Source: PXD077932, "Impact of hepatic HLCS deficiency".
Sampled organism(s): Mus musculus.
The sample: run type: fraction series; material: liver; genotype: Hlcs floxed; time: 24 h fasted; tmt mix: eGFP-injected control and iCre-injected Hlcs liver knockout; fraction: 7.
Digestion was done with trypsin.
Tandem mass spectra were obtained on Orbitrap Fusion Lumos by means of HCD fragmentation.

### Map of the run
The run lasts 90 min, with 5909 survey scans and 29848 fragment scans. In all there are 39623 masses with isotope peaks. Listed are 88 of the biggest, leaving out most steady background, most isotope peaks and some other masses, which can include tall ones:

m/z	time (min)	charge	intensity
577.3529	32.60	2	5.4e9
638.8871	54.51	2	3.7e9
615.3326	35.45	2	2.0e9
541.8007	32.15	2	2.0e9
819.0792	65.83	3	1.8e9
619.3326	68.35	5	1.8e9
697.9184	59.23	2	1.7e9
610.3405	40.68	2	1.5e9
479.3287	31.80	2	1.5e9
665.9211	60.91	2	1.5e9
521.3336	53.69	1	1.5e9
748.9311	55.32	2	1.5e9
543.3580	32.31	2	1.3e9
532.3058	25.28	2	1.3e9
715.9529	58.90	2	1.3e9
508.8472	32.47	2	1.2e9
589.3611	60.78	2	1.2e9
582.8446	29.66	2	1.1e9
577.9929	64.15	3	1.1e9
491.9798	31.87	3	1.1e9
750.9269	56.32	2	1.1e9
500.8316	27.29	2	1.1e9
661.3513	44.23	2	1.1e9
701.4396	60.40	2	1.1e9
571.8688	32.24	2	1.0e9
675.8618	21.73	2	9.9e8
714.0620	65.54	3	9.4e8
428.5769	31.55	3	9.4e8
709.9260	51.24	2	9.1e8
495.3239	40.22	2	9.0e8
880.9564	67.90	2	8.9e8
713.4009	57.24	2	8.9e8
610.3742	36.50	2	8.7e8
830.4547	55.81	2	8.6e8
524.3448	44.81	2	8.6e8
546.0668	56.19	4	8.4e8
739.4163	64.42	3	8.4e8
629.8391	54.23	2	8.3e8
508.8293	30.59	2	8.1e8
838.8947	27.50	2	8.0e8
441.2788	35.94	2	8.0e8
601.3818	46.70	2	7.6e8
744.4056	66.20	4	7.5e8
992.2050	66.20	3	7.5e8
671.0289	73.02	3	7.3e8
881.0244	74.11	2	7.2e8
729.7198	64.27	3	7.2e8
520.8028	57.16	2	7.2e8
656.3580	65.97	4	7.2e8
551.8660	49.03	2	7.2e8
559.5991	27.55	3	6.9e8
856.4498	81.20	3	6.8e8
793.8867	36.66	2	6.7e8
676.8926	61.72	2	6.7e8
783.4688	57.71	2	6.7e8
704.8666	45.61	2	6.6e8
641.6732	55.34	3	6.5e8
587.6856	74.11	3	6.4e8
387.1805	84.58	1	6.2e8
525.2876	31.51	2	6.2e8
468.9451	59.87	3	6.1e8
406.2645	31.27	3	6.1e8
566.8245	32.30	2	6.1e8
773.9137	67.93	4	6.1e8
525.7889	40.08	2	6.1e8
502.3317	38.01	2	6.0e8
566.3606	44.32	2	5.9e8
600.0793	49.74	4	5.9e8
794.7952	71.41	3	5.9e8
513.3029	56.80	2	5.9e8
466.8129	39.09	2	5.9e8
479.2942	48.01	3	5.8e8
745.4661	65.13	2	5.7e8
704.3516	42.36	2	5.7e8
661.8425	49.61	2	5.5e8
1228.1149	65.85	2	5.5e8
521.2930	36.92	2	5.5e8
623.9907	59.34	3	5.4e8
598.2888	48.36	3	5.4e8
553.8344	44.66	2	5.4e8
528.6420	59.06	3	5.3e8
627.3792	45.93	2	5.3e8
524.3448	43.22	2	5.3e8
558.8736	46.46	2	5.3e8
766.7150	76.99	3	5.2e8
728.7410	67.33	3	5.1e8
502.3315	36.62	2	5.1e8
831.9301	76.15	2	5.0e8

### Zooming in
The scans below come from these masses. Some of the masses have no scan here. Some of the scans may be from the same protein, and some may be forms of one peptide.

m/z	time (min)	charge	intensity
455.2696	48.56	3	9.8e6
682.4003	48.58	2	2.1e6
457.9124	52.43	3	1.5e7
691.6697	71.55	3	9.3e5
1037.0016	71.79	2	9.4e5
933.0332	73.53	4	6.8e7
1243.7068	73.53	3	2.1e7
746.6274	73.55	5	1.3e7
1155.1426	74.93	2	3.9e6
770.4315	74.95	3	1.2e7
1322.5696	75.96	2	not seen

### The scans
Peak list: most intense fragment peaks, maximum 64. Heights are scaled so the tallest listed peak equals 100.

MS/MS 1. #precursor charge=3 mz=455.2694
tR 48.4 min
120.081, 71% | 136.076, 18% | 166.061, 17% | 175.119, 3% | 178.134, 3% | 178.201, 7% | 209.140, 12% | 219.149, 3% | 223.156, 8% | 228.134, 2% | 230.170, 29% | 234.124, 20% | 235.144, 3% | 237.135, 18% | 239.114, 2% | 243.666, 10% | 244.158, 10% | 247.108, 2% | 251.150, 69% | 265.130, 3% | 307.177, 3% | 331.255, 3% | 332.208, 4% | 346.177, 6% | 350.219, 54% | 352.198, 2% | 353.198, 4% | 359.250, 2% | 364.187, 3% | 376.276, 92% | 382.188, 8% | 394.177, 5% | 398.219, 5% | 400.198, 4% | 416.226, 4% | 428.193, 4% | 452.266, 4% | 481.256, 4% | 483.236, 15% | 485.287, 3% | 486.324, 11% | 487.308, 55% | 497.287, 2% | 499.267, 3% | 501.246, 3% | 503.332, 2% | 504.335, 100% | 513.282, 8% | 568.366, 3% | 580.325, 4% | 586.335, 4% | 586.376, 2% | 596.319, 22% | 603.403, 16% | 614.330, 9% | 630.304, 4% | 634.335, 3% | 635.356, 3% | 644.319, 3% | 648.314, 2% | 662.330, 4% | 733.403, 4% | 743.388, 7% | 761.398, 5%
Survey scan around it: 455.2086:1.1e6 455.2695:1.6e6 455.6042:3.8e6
Matched peaks:
y1 376.28
y2 504.34
y3 603.40
b2 251.15
b3 350.22
b4 513.28
b5 614.33
b6 761.40
y1-NH3 359.25
y2-H2O 486.32
y2-NH3 487.31
y2-NH3 2+ 244.16
y3-NH3 586.38
b3-H2O 332.21
b5-H2O 596.32
b6-H2O 743.39
a2 223.16
a4 485.29
a5 586.34
a6 733.40
int(HV-CO) 209.14
int(VQ) 228.13
int(HV) 237.14
int(VYT-H2O) 346.18
int(VYT) 364.19
int(HVY) 400.20
int(HVYT) 501.25
imm(F) 120.08
imm(Y) 136.08
whole tag 230.17
Call: IHVYTFVQK(tmt)
Estimated probability: 99%

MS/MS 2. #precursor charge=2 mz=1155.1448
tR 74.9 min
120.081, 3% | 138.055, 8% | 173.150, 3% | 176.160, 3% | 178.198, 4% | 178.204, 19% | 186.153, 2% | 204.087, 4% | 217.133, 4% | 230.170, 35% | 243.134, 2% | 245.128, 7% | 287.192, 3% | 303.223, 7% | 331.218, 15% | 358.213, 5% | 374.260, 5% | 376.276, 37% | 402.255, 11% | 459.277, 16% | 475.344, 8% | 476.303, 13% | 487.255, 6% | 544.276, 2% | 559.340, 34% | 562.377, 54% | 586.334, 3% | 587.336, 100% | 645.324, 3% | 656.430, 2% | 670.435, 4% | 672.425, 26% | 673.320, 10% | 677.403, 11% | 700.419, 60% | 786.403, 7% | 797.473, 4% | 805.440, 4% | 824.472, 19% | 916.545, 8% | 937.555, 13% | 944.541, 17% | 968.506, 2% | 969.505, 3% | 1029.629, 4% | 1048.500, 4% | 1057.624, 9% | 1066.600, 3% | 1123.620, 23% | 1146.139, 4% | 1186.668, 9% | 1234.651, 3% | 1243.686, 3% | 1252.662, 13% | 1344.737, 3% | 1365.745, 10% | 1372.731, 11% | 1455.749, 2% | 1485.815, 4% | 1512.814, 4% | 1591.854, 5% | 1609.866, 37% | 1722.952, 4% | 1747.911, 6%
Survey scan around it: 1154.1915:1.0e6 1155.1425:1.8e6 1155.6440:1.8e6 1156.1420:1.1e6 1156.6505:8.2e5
Matched peaks:
y1 376.28
y2 475.34
y3 562.38
y4 677.40
y5 824.47
y6 937.56
y7 1066.60
y8 1123.62
y9 1252.66
y10 1365.75
y11 1512.81
y12 1609.87
y12 2+ 805.44
y13 1722.95
b1 331.22
b2 402.26
b3 459.28
b4 587.34
b5 700.42
b6 797.47
b7 944.54
b8 1057.62
b9 1186.67
b10 1243.69
b11 1372.73
b12 1485.82
b14 1747.91
y9-H2O 1234.65
y12-H2O 1591.85
a1 303.22
a2 374.26
a4 559.34
a5 672.43
a7 916.55
a8 1029.63
a11 1344.74
precursor-H2O 2+ 1146.14
int(PF-CO) 217.13
int(LE) 243.13
int(PF) 245.13
int(LPF) 358.21
int(PFLE) 487.26
int(PFLEG) 544.28
int(PFLEGE) 673.32
imm(F) 120.08
whole tag 230.17
Call: (tmt)-TAGQLPFLEGEIFDSVK(tmt)
Estimated probability: 99%

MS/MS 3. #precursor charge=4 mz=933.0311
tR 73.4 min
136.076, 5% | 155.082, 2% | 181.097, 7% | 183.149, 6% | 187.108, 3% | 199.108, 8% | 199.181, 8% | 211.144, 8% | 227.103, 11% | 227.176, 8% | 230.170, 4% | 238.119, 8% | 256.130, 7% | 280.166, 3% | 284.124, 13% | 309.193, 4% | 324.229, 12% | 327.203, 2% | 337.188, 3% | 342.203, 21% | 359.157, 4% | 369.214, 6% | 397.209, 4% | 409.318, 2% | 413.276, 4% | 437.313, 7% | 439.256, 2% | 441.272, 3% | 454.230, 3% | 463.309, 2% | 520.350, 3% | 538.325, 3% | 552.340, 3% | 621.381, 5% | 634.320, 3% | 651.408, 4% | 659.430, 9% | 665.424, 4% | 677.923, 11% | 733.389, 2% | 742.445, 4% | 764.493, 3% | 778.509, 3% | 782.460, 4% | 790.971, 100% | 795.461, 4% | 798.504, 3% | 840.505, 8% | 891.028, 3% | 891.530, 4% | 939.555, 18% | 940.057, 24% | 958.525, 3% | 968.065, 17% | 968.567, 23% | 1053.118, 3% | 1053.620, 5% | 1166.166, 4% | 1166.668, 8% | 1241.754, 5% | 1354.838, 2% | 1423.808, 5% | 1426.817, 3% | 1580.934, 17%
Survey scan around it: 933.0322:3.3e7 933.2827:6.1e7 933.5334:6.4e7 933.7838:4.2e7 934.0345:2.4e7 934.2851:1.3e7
Matched peaks:
y2 463.31
y4 659.43
y10 1241.75
y10 2+ 621.38
y11 1354.84
y11 2+ 677.92
y12 2+ 742.45
y13 1580.93
y13 2+ 790.97
y14 2+ 840.51
y15 2+ 891.03
y16 2+ 939.56
y17 2+ 968.07
y19 2+ 1053.12
y21 2+ 1166.17
b2 227.18
b3 342.20
b4 441.27
b5 538.33
b6 651.41
b7 764.49
y5-NH3 798.50
y13-NH3 2+ 782.46
a2 199.18
a4 413.28
int(GP) 155.08
int(PT-H2O) 181.10
int(PI-CO) 183.15
int(VS) 187.11
int(PT) 199.11
int(PI) 211.14
int(PE) 227.10
int(GPT-H2O) 238.12
int(GPT) 256.13
int(PEG) 284.12
int(PIL) 324.23
int(TEQ) 359.16
int(LGPT) 369.21
int(PEGL) 397.21
int(PILL) 437.31
int(VPEL) 439.26
int(PEGLG) 454.23
imm(Y) 136.08
whole tag 230.17
y15 2+ isotope 891.53
y16 2+ isotope 940.06
y17 2+ isotope 968.57
y19 2+ isotope 1053.62
y21 2+ isotope 1166.67
Call: LLDVPILLTEQYPEGLGPTVPELGAQGIRPVSK(tmt)
Estimated probability: 99%

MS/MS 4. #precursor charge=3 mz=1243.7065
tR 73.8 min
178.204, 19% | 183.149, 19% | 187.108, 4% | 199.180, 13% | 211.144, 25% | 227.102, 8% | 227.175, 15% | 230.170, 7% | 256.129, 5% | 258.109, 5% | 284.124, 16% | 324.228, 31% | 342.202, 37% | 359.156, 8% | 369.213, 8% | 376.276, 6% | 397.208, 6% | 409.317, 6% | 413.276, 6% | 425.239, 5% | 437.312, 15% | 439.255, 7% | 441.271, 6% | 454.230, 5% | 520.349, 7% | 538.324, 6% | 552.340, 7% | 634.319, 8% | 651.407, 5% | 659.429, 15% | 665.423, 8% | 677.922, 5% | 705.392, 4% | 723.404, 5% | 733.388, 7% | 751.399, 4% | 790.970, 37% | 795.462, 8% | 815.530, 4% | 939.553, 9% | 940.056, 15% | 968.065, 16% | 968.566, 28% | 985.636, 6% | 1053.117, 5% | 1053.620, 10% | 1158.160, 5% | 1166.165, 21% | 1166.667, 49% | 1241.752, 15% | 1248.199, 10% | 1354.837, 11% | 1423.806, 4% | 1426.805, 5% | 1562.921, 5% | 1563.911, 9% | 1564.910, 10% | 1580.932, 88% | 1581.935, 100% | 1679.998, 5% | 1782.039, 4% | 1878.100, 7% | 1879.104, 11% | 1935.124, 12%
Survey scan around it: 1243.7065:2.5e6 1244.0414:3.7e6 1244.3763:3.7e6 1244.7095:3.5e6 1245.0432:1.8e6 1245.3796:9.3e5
Same neutral mass as scan 3, at another charge and at about the same time. Shared peaks include scan 3's y11, y11 2+, y13, y13 2+, y16 2+, y17 2+, y19 2+ and y21 2+.
Matched peaks:
y1 376.28
y4 659.43
y5 815.53
y7 985.64
y10 1241.75
y11 1354.84
y11 2+ 677.92
y13 1580.93
y13 2+ 790.97
y14 1680.00
y16 1878.10
y16 2+ 939.55
y17 1935.12
y17 2+ 968.07
y19 2+ 1053.12
y21 2+ 1166.17
b2 227.18
b3 342.20
b4 441.27
b5 538.32
b6 651.41
y13-H2O 1562.92
y13-NH3 1563.91
a2 199.18
a4 413.28
int(PI-CO) 183.15
int(VS) 187.11
int(PI) 211.14
int(PE) 227.10
int(GPT) 256.13
int(EQ) 258.11
int(PEG) 284.12
int(PIL) 324.23
int(TEQ) 359.16
int(LGPT) 369.21
int(PEGL) 397.21
int(LDVP) 425.24
int(PILL) 437.31
int(VPEL) 439.26
int(PEGLG) 454.23
whole tag 230.17
y16 2+ isotope 940.06
y17 2+ isotope 968.57
y19 2+ isotope 1053.62
y21 2+ isotope 1166.67
y13-NH3 isotope 1564.91
y13 isotope 1581.94
y16 isotope 1879.10
Call: LLDVPILLTEQYPEGLGPTVPELGAQGIRPVSK(tmt)
Estimated probability: 99%

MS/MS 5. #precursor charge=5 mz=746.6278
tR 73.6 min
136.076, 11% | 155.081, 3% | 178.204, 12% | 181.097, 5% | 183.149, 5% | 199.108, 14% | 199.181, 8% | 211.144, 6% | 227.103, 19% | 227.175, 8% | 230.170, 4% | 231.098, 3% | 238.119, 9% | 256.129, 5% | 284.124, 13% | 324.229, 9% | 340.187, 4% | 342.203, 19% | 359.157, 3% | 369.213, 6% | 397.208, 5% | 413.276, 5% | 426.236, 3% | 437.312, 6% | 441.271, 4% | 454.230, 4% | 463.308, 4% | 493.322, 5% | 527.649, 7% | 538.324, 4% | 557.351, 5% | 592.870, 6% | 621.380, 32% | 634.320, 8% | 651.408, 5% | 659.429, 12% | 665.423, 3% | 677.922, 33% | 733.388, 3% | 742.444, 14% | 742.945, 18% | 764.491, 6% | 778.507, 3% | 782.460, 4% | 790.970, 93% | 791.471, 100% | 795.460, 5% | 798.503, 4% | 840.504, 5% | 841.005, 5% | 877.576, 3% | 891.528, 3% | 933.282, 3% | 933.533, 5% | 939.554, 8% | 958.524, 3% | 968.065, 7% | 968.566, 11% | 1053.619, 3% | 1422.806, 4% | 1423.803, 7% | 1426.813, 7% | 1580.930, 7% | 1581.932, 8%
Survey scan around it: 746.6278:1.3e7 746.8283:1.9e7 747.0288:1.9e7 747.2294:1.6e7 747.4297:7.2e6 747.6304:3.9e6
The same neutral mass as scan 4, at another charge and at about the same time. Shared peaks include that scan's b5, b6, y4, y11 2+, y13, y13 2+, y16 2+ and y17 2+.
Matched peaks:
y2 463.31
y4 659.43
y7 2+ 493.32
y8 2+ 557.35
y9 2+ 592.87
y10 2+ 621.38
y11 2+ 677.92
y12 2+ 742.44
y13 1580.93
y13 2+ 790.97
y13 3+ 527.65
y14 2+ 840.50
y16 2+ 939.55
y17 2+ 968.07
b2 227.18
b3 342.20
b4 441.27
b5 538.32
b6 651.41
b7 764.49
b8 877.58
y5-NH3 798.50
y13-NH3 2+ 782.46
a2 199.18
a4 413.28
int(GP) 155.08
int(PT-H2O) 181.10
int(PI-CO) 183.15
int(PT) 199.11
int(PI) 211.14
int(PE) 227.10
int(TE) 231.10
int(GPT-H2O) 238.12
int(GPT) 256.13
int(PEG) 284.12
int(PIL) 324.23
int(PEL) 340.19
int(TEQ) 359.16
int(LGPT) 369.21
int(PEGL) 397.21
int(PILL) 437.31
int(PEGLG) 454.23
imm(Y) 136.08
whole tag 230.17
y12 2+ isotope 742.95
y13 2+ isotope 791.47
y14 2+ isotope 841.01
y17 2+ isotope 968.57
y13 isotope 1581.93
Call: LLDVPILLTEQYPEGLGPTVPELGAQGIRPVSK(tmt)
Estimated probability: 99%

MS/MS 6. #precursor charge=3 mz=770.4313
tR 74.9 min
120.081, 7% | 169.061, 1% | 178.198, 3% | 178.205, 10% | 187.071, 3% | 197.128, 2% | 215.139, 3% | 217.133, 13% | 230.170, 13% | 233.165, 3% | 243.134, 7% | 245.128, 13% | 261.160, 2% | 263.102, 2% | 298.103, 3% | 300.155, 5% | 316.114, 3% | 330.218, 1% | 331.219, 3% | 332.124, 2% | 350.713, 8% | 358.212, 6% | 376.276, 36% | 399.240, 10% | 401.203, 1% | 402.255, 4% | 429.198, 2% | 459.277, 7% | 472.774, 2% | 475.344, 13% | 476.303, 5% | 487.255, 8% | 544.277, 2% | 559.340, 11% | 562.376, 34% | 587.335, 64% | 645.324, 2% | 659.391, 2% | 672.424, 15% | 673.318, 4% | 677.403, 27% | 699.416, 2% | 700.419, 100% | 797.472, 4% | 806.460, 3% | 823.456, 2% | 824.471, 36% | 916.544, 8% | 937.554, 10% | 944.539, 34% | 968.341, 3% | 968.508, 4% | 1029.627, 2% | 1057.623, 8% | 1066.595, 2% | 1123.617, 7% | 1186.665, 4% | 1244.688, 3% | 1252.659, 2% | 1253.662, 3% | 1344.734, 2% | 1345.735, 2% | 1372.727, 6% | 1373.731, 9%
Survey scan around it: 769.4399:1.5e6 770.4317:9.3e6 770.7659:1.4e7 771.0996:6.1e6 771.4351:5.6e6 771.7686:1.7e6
The same neutral mass as scan 2, at another charge and at about the same time. The peaks in common include that scan's y2, y3, y4, y5, y6, y7, y8 and y9.
Matched peaks:
y1 376.28
y2 475.34
y3 562.38
y4 677.40
y5 824.47
y6 937.55
y7 1066.60
y8 1123.62
y9 1252.66
b1 331.22
b2 402.26
b3 459.28
b4 587.34
b5 700.42
b6 797.47
b7 944.54
b8 1057.62
b9 1186.67
b11 1372.73
y4-H2O 659.39
y5-H2O 806.46
a4 559.34
a5 672.42
a7 916.54
a8 1029.63
a11 1344.73
int(EG-H2O) 169.06
int(EG) 187.07
int(LE-CO) 215.14
int(PF-CO) 217.13
int(FL-CO) 233.17
int(LE) 243.13
int(PF) 245.13
int(FL) 261.16
int(FD) 263.10
int(EGE-H2O) 298.10
int(LEG) 300.16
int(EGE) 316.11
int(LPF) 358.21
int(LEGE) 429.20
int(PFLE) 487.26
int(PFLEG) 544.28
int(PFLEGE) 673.32
imm(F) 120.08
whole tag 230.17
a11 isotope 1345.74
b11 isotope 1373.73
Call: (tmt)-TAGQLPFLEGEIFDSVK(tmt)
Estimated probability: 99%

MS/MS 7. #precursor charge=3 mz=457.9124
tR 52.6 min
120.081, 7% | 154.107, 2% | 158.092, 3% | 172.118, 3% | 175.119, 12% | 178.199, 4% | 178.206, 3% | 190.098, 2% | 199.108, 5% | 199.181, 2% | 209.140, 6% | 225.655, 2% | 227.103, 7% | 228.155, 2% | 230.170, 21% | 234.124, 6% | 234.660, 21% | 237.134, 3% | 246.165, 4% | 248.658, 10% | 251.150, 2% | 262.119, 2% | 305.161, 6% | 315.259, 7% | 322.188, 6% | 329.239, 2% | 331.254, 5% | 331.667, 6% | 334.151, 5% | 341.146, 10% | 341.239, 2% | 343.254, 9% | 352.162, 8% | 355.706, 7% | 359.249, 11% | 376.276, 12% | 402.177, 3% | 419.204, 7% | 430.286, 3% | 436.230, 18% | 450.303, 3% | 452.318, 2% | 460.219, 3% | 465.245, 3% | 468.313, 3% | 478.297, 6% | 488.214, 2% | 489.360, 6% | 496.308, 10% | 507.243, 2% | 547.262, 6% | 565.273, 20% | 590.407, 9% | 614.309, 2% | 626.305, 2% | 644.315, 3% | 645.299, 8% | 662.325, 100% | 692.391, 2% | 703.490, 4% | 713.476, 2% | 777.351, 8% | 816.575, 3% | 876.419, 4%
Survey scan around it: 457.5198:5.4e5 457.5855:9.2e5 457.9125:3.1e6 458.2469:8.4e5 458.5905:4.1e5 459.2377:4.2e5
Matched peaks: nothing assigned
Call: none found

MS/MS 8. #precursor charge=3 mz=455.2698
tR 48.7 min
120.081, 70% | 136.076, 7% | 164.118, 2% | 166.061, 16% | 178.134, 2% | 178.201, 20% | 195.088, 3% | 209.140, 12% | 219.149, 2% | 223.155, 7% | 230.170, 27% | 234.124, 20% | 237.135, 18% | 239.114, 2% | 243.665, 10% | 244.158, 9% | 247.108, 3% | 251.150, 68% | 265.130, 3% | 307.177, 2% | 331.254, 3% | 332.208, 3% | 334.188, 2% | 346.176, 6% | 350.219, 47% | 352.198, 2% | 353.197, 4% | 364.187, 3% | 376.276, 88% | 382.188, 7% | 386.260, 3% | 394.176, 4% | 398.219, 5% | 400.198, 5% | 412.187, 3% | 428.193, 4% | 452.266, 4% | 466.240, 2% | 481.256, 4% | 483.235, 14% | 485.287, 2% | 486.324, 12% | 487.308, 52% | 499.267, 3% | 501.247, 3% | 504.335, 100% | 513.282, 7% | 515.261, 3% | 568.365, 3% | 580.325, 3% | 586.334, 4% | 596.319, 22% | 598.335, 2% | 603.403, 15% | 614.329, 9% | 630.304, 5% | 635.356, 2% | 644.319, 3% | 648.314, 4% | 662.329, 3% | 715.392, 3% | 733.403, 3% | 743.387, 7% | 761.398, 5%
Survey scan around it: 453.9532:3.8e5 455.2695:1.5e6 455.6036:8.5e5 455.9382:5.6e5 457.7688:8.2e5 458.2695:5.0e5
The same precursor as scan 1 and at about the same time. Recurring here: that scan's b2, b3, b4, b5, b6, y1, y2 and y3.
Matched peaks:
y1 376.28
y2 504.34
y3 603.40
b2 251.15
b3 350.22
b4 513.28
b5 614.33
b6 761.40
y2-H2O 486.32
y2-NH3 487.31
y2-NH3 2+ 244.16
b3-H2O 332.21
b5-H2O 596.32
b6-H2O 743.39
a2 223.16
a4 485.29
a5 586.33
a6 733.40
int(HV-CO) 209.14
int(HV) 237.14
int(VYT-H2O) 346.18
int(VYT) 364.19
int(YTF-H2O) 394.18
int(HVY) 400.20
int(YTF) 412.19
int(HVYT) 501.25
imm(F) 120.08
imm(Y) 136.08
whole tag 230.17
Call: IHVYTFVQK(tmt)
Estimated probability: 99%

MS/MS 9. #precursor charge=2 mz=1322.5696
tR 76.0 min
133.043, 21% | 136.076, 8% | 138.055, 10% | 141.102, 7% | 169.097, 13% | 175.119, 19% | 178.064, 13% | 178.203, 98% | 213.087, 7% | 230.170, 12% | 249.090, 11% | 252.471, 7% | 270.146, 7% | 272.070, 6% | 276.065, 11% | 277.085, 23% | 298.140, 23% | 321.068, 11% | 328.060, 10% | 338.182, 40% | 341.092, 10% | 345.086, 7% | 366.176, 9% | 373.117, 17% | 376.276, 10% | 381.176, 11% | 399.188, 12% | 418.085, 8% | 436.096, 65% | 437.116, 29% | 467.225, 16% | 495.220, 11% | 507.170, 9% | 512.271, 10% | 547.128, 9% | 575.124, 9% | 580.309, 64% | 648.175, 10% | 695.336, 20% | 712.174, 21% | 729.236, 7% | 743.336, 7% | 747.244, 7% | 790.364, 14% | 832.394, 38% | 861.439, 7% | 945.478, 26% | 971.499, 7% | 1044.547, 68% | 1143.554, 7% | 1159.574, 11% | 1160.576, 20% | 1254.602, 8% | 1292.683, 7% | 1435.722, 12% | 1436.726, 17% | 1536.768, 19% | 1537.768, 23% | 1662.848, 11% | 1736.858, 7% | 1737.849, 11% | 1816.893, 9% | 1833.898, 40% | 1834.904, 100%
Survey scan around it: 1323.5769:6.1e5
Matched peaks:
y1 175.12
y2 338.18
y3 467.23
y4 580.31
y5 695.34
y6 832.39
y7 945.48
y8 1044.55
y9 1159.57
y11 1435.72
y12 1536.77
y14 1736.86
y15 1833.90
b2 277.09
b3 437.12
b5 712.17
b2-CH4SO 213.09
b3-CH4SO 373.12
b5-CH4SO 648.18
b6-CH4SO 747.24
a2 249.09
int(PA-CO) 141.10
int(PA) 169.10
int(C(cam)D) 276.07
int(PAE) 298.14
int(C(cam)C(cam)) 321.07
int(LHD) 366.18
int(PAET) 399.19
int(C(cam)C(cam)D) 436.10
int(HDIE) 495.22
int(PAETL) 512.27
imm(C(cam)) 133.04
imm(Y) 136.08
y11 isotope 1436.73
y12 isotope 1537.77
y14 isotope 1737.85
Call: M(ox)EC(cam)C(cam)DVPAETLYDVLHDIEYR
Estimated probability: 99%

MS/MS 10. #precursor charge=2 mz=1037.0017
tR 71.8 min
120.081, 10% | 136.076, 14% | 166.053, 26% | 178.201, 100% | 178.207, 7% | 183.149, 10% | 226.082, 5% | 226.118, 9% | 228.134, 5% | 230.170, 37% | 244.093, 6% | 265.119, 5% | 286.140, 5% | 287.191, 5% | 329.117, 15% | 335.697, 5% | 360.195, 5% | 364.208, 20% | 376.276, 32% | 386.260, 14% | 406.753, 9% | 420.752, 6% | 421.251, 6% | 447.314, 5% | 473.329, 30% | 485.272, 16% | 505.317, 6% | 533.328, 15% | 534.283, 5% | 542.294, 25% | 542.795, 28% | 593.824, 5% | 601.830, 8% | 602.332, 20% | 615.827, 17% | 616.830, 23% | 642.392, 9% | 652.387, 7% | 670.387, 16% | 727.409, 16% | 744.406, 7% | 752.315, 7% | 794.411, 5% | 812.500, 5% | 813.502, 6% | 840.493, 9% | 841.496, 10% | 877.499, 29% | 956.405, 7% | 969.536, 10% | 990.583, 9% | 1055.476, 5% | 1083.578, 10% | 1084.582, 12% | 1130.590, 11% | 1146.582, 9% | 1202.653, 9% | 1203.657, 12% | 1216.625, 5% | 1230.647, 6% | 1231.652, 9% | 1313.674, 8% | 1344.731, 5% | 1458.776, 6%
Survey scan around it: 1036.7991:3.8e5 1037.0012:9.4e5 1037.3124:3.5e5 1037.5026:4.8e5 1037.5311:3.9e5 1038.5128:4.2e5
Matched peaks:
y1 166.05
y2 329.12
b1 287.19
b2 386.26
b3 533.33
b4 670.39
b5 727.41
b6 840.49
b7 969.54
b8 1083.58
b8 2+ 542.29
b9 1230.65
b9 2+ 615.83
y2-CH4SO 265.12
a4 642.39
a6 812.50
a9 1202.65
imm(F) 120.08
imm(Y) 136.08
whole tag 230.17
b8 2+ isotope 542.80
b8 isotope 1084.58
a9 isotope 1203.66
b9 isotope 1231.65
Call: (tmt)-GVFHGIENFINEASYM(ox)
Estimated probability: 99%

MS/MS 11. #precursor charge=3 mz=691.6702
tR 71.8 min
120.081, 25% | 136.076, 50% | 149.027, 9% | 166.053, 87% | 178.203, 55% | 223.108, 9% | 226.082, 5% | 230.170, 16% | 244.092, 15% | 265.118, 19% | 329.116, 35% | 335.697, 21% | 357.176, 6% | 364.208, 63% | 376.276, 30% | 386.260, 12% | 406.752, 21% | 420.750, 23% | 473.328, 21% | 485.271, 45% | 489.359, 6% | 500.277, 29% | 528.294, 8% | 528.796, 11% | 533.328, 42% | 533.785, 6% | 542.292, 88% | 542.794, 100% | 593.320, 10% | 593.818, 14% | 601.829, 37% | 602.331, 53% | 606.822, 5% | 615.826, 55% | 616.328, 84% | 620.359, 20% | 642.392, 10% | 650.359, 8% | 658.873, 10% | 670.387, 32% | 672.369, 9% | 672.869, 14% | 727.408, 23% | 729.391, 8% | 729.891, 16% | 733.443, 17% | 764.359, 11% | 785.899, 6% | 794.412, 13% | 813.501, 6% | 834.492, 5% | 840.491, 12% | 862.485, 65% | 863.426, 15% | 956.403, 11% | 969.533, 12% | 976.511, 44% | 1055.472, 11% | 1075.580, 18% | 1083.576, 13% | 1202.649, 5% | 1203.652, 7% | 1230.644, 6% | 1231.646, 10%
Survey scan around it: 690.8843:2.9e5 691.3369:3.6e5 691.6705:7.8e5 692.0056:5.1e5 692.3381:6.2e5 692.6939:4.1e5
The same neutral mass as scan 10, in a different charge state and at about the same time. Shared peaks include that scan's b6, b7, b8, b8 2+, b9, b9 2+, y1 and y2.
Matched peaks:
y1 166.05
y2 329.12
b2 386.26
b3 533.33
b4 670.39
b4 2+ 335.70
b5 727.41
b5 2+ 364.21
b6 840.49
b6 2+ 420.75
b7 969.53
b7 2+ 485.27
b8 1083.58
b8 2+ 542.29
b9 1230.64
b9 2+ 615.83
b10 2+ 672.37
b11 2+ 729.39
y2-CH4SO 265.12
b9-H2O 2+ 606.82
a4 642.39
a9 1202.65
int(EN-H2O) 226.08
int(EN) 244.09
int(IEN) 357.18
imm(F) 120.08
imm(Y) 136.08
whole tag 230.17
b8 2+ isotope 542.79
b10 2+ isotope 672.87
a9 isotope 1203.65
Call: (tmt)-GVFHGIENFINEASYM(ox)
Estimated probability: 99%

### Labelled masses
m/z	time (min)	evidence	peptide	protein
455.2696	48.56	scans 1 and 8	IHVYTFVQK(tmt)	Entpd5
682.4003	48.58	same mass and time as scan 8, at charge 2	IHVYTFVQK(tmt)	Entpd5
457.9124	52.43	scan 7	unlabelled	-
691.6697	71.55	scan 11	(tmt)-GVFHGIENFINEASYM(ox)	Glud1
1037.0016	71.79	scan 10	(tmt)-GVFHGIENFINEASYM(ox)	Glud1
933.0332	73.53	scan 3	LLDVPILLTEQYPEGLGPTVPELGAQGIRPVSK(tmt)	Isoc2a
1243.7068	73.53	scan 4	LLDVPILLTEQYPEGLGPTVPELGAQGIRPVSK(tmt)	Isoc2a
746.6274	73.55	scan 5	LLDVPILLTEQYPEGLGPTVPELGAQGIRPVSK(tmt)	Isoc2a
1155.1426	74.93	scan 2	(tmt)-TAGQLPFLEGEIFDSVK(tmt)	Entpd5
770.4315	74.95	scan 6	(tmt)-TAGQLPFLEGEIFDSVK(tmt)	Entpd5
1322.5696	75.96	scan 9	M(ox)EC(cam)C(cam)DVPAETLYDVLHDIEYR	Stard10

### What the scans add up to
- Scans 1, 2, 6 and 8: 2 peptides of Ectonucleoside triphosphate diphosphohydrolase 5 (Entpd5, Q9WUZ9). These scans cover residues 61-86 of its 427 residues.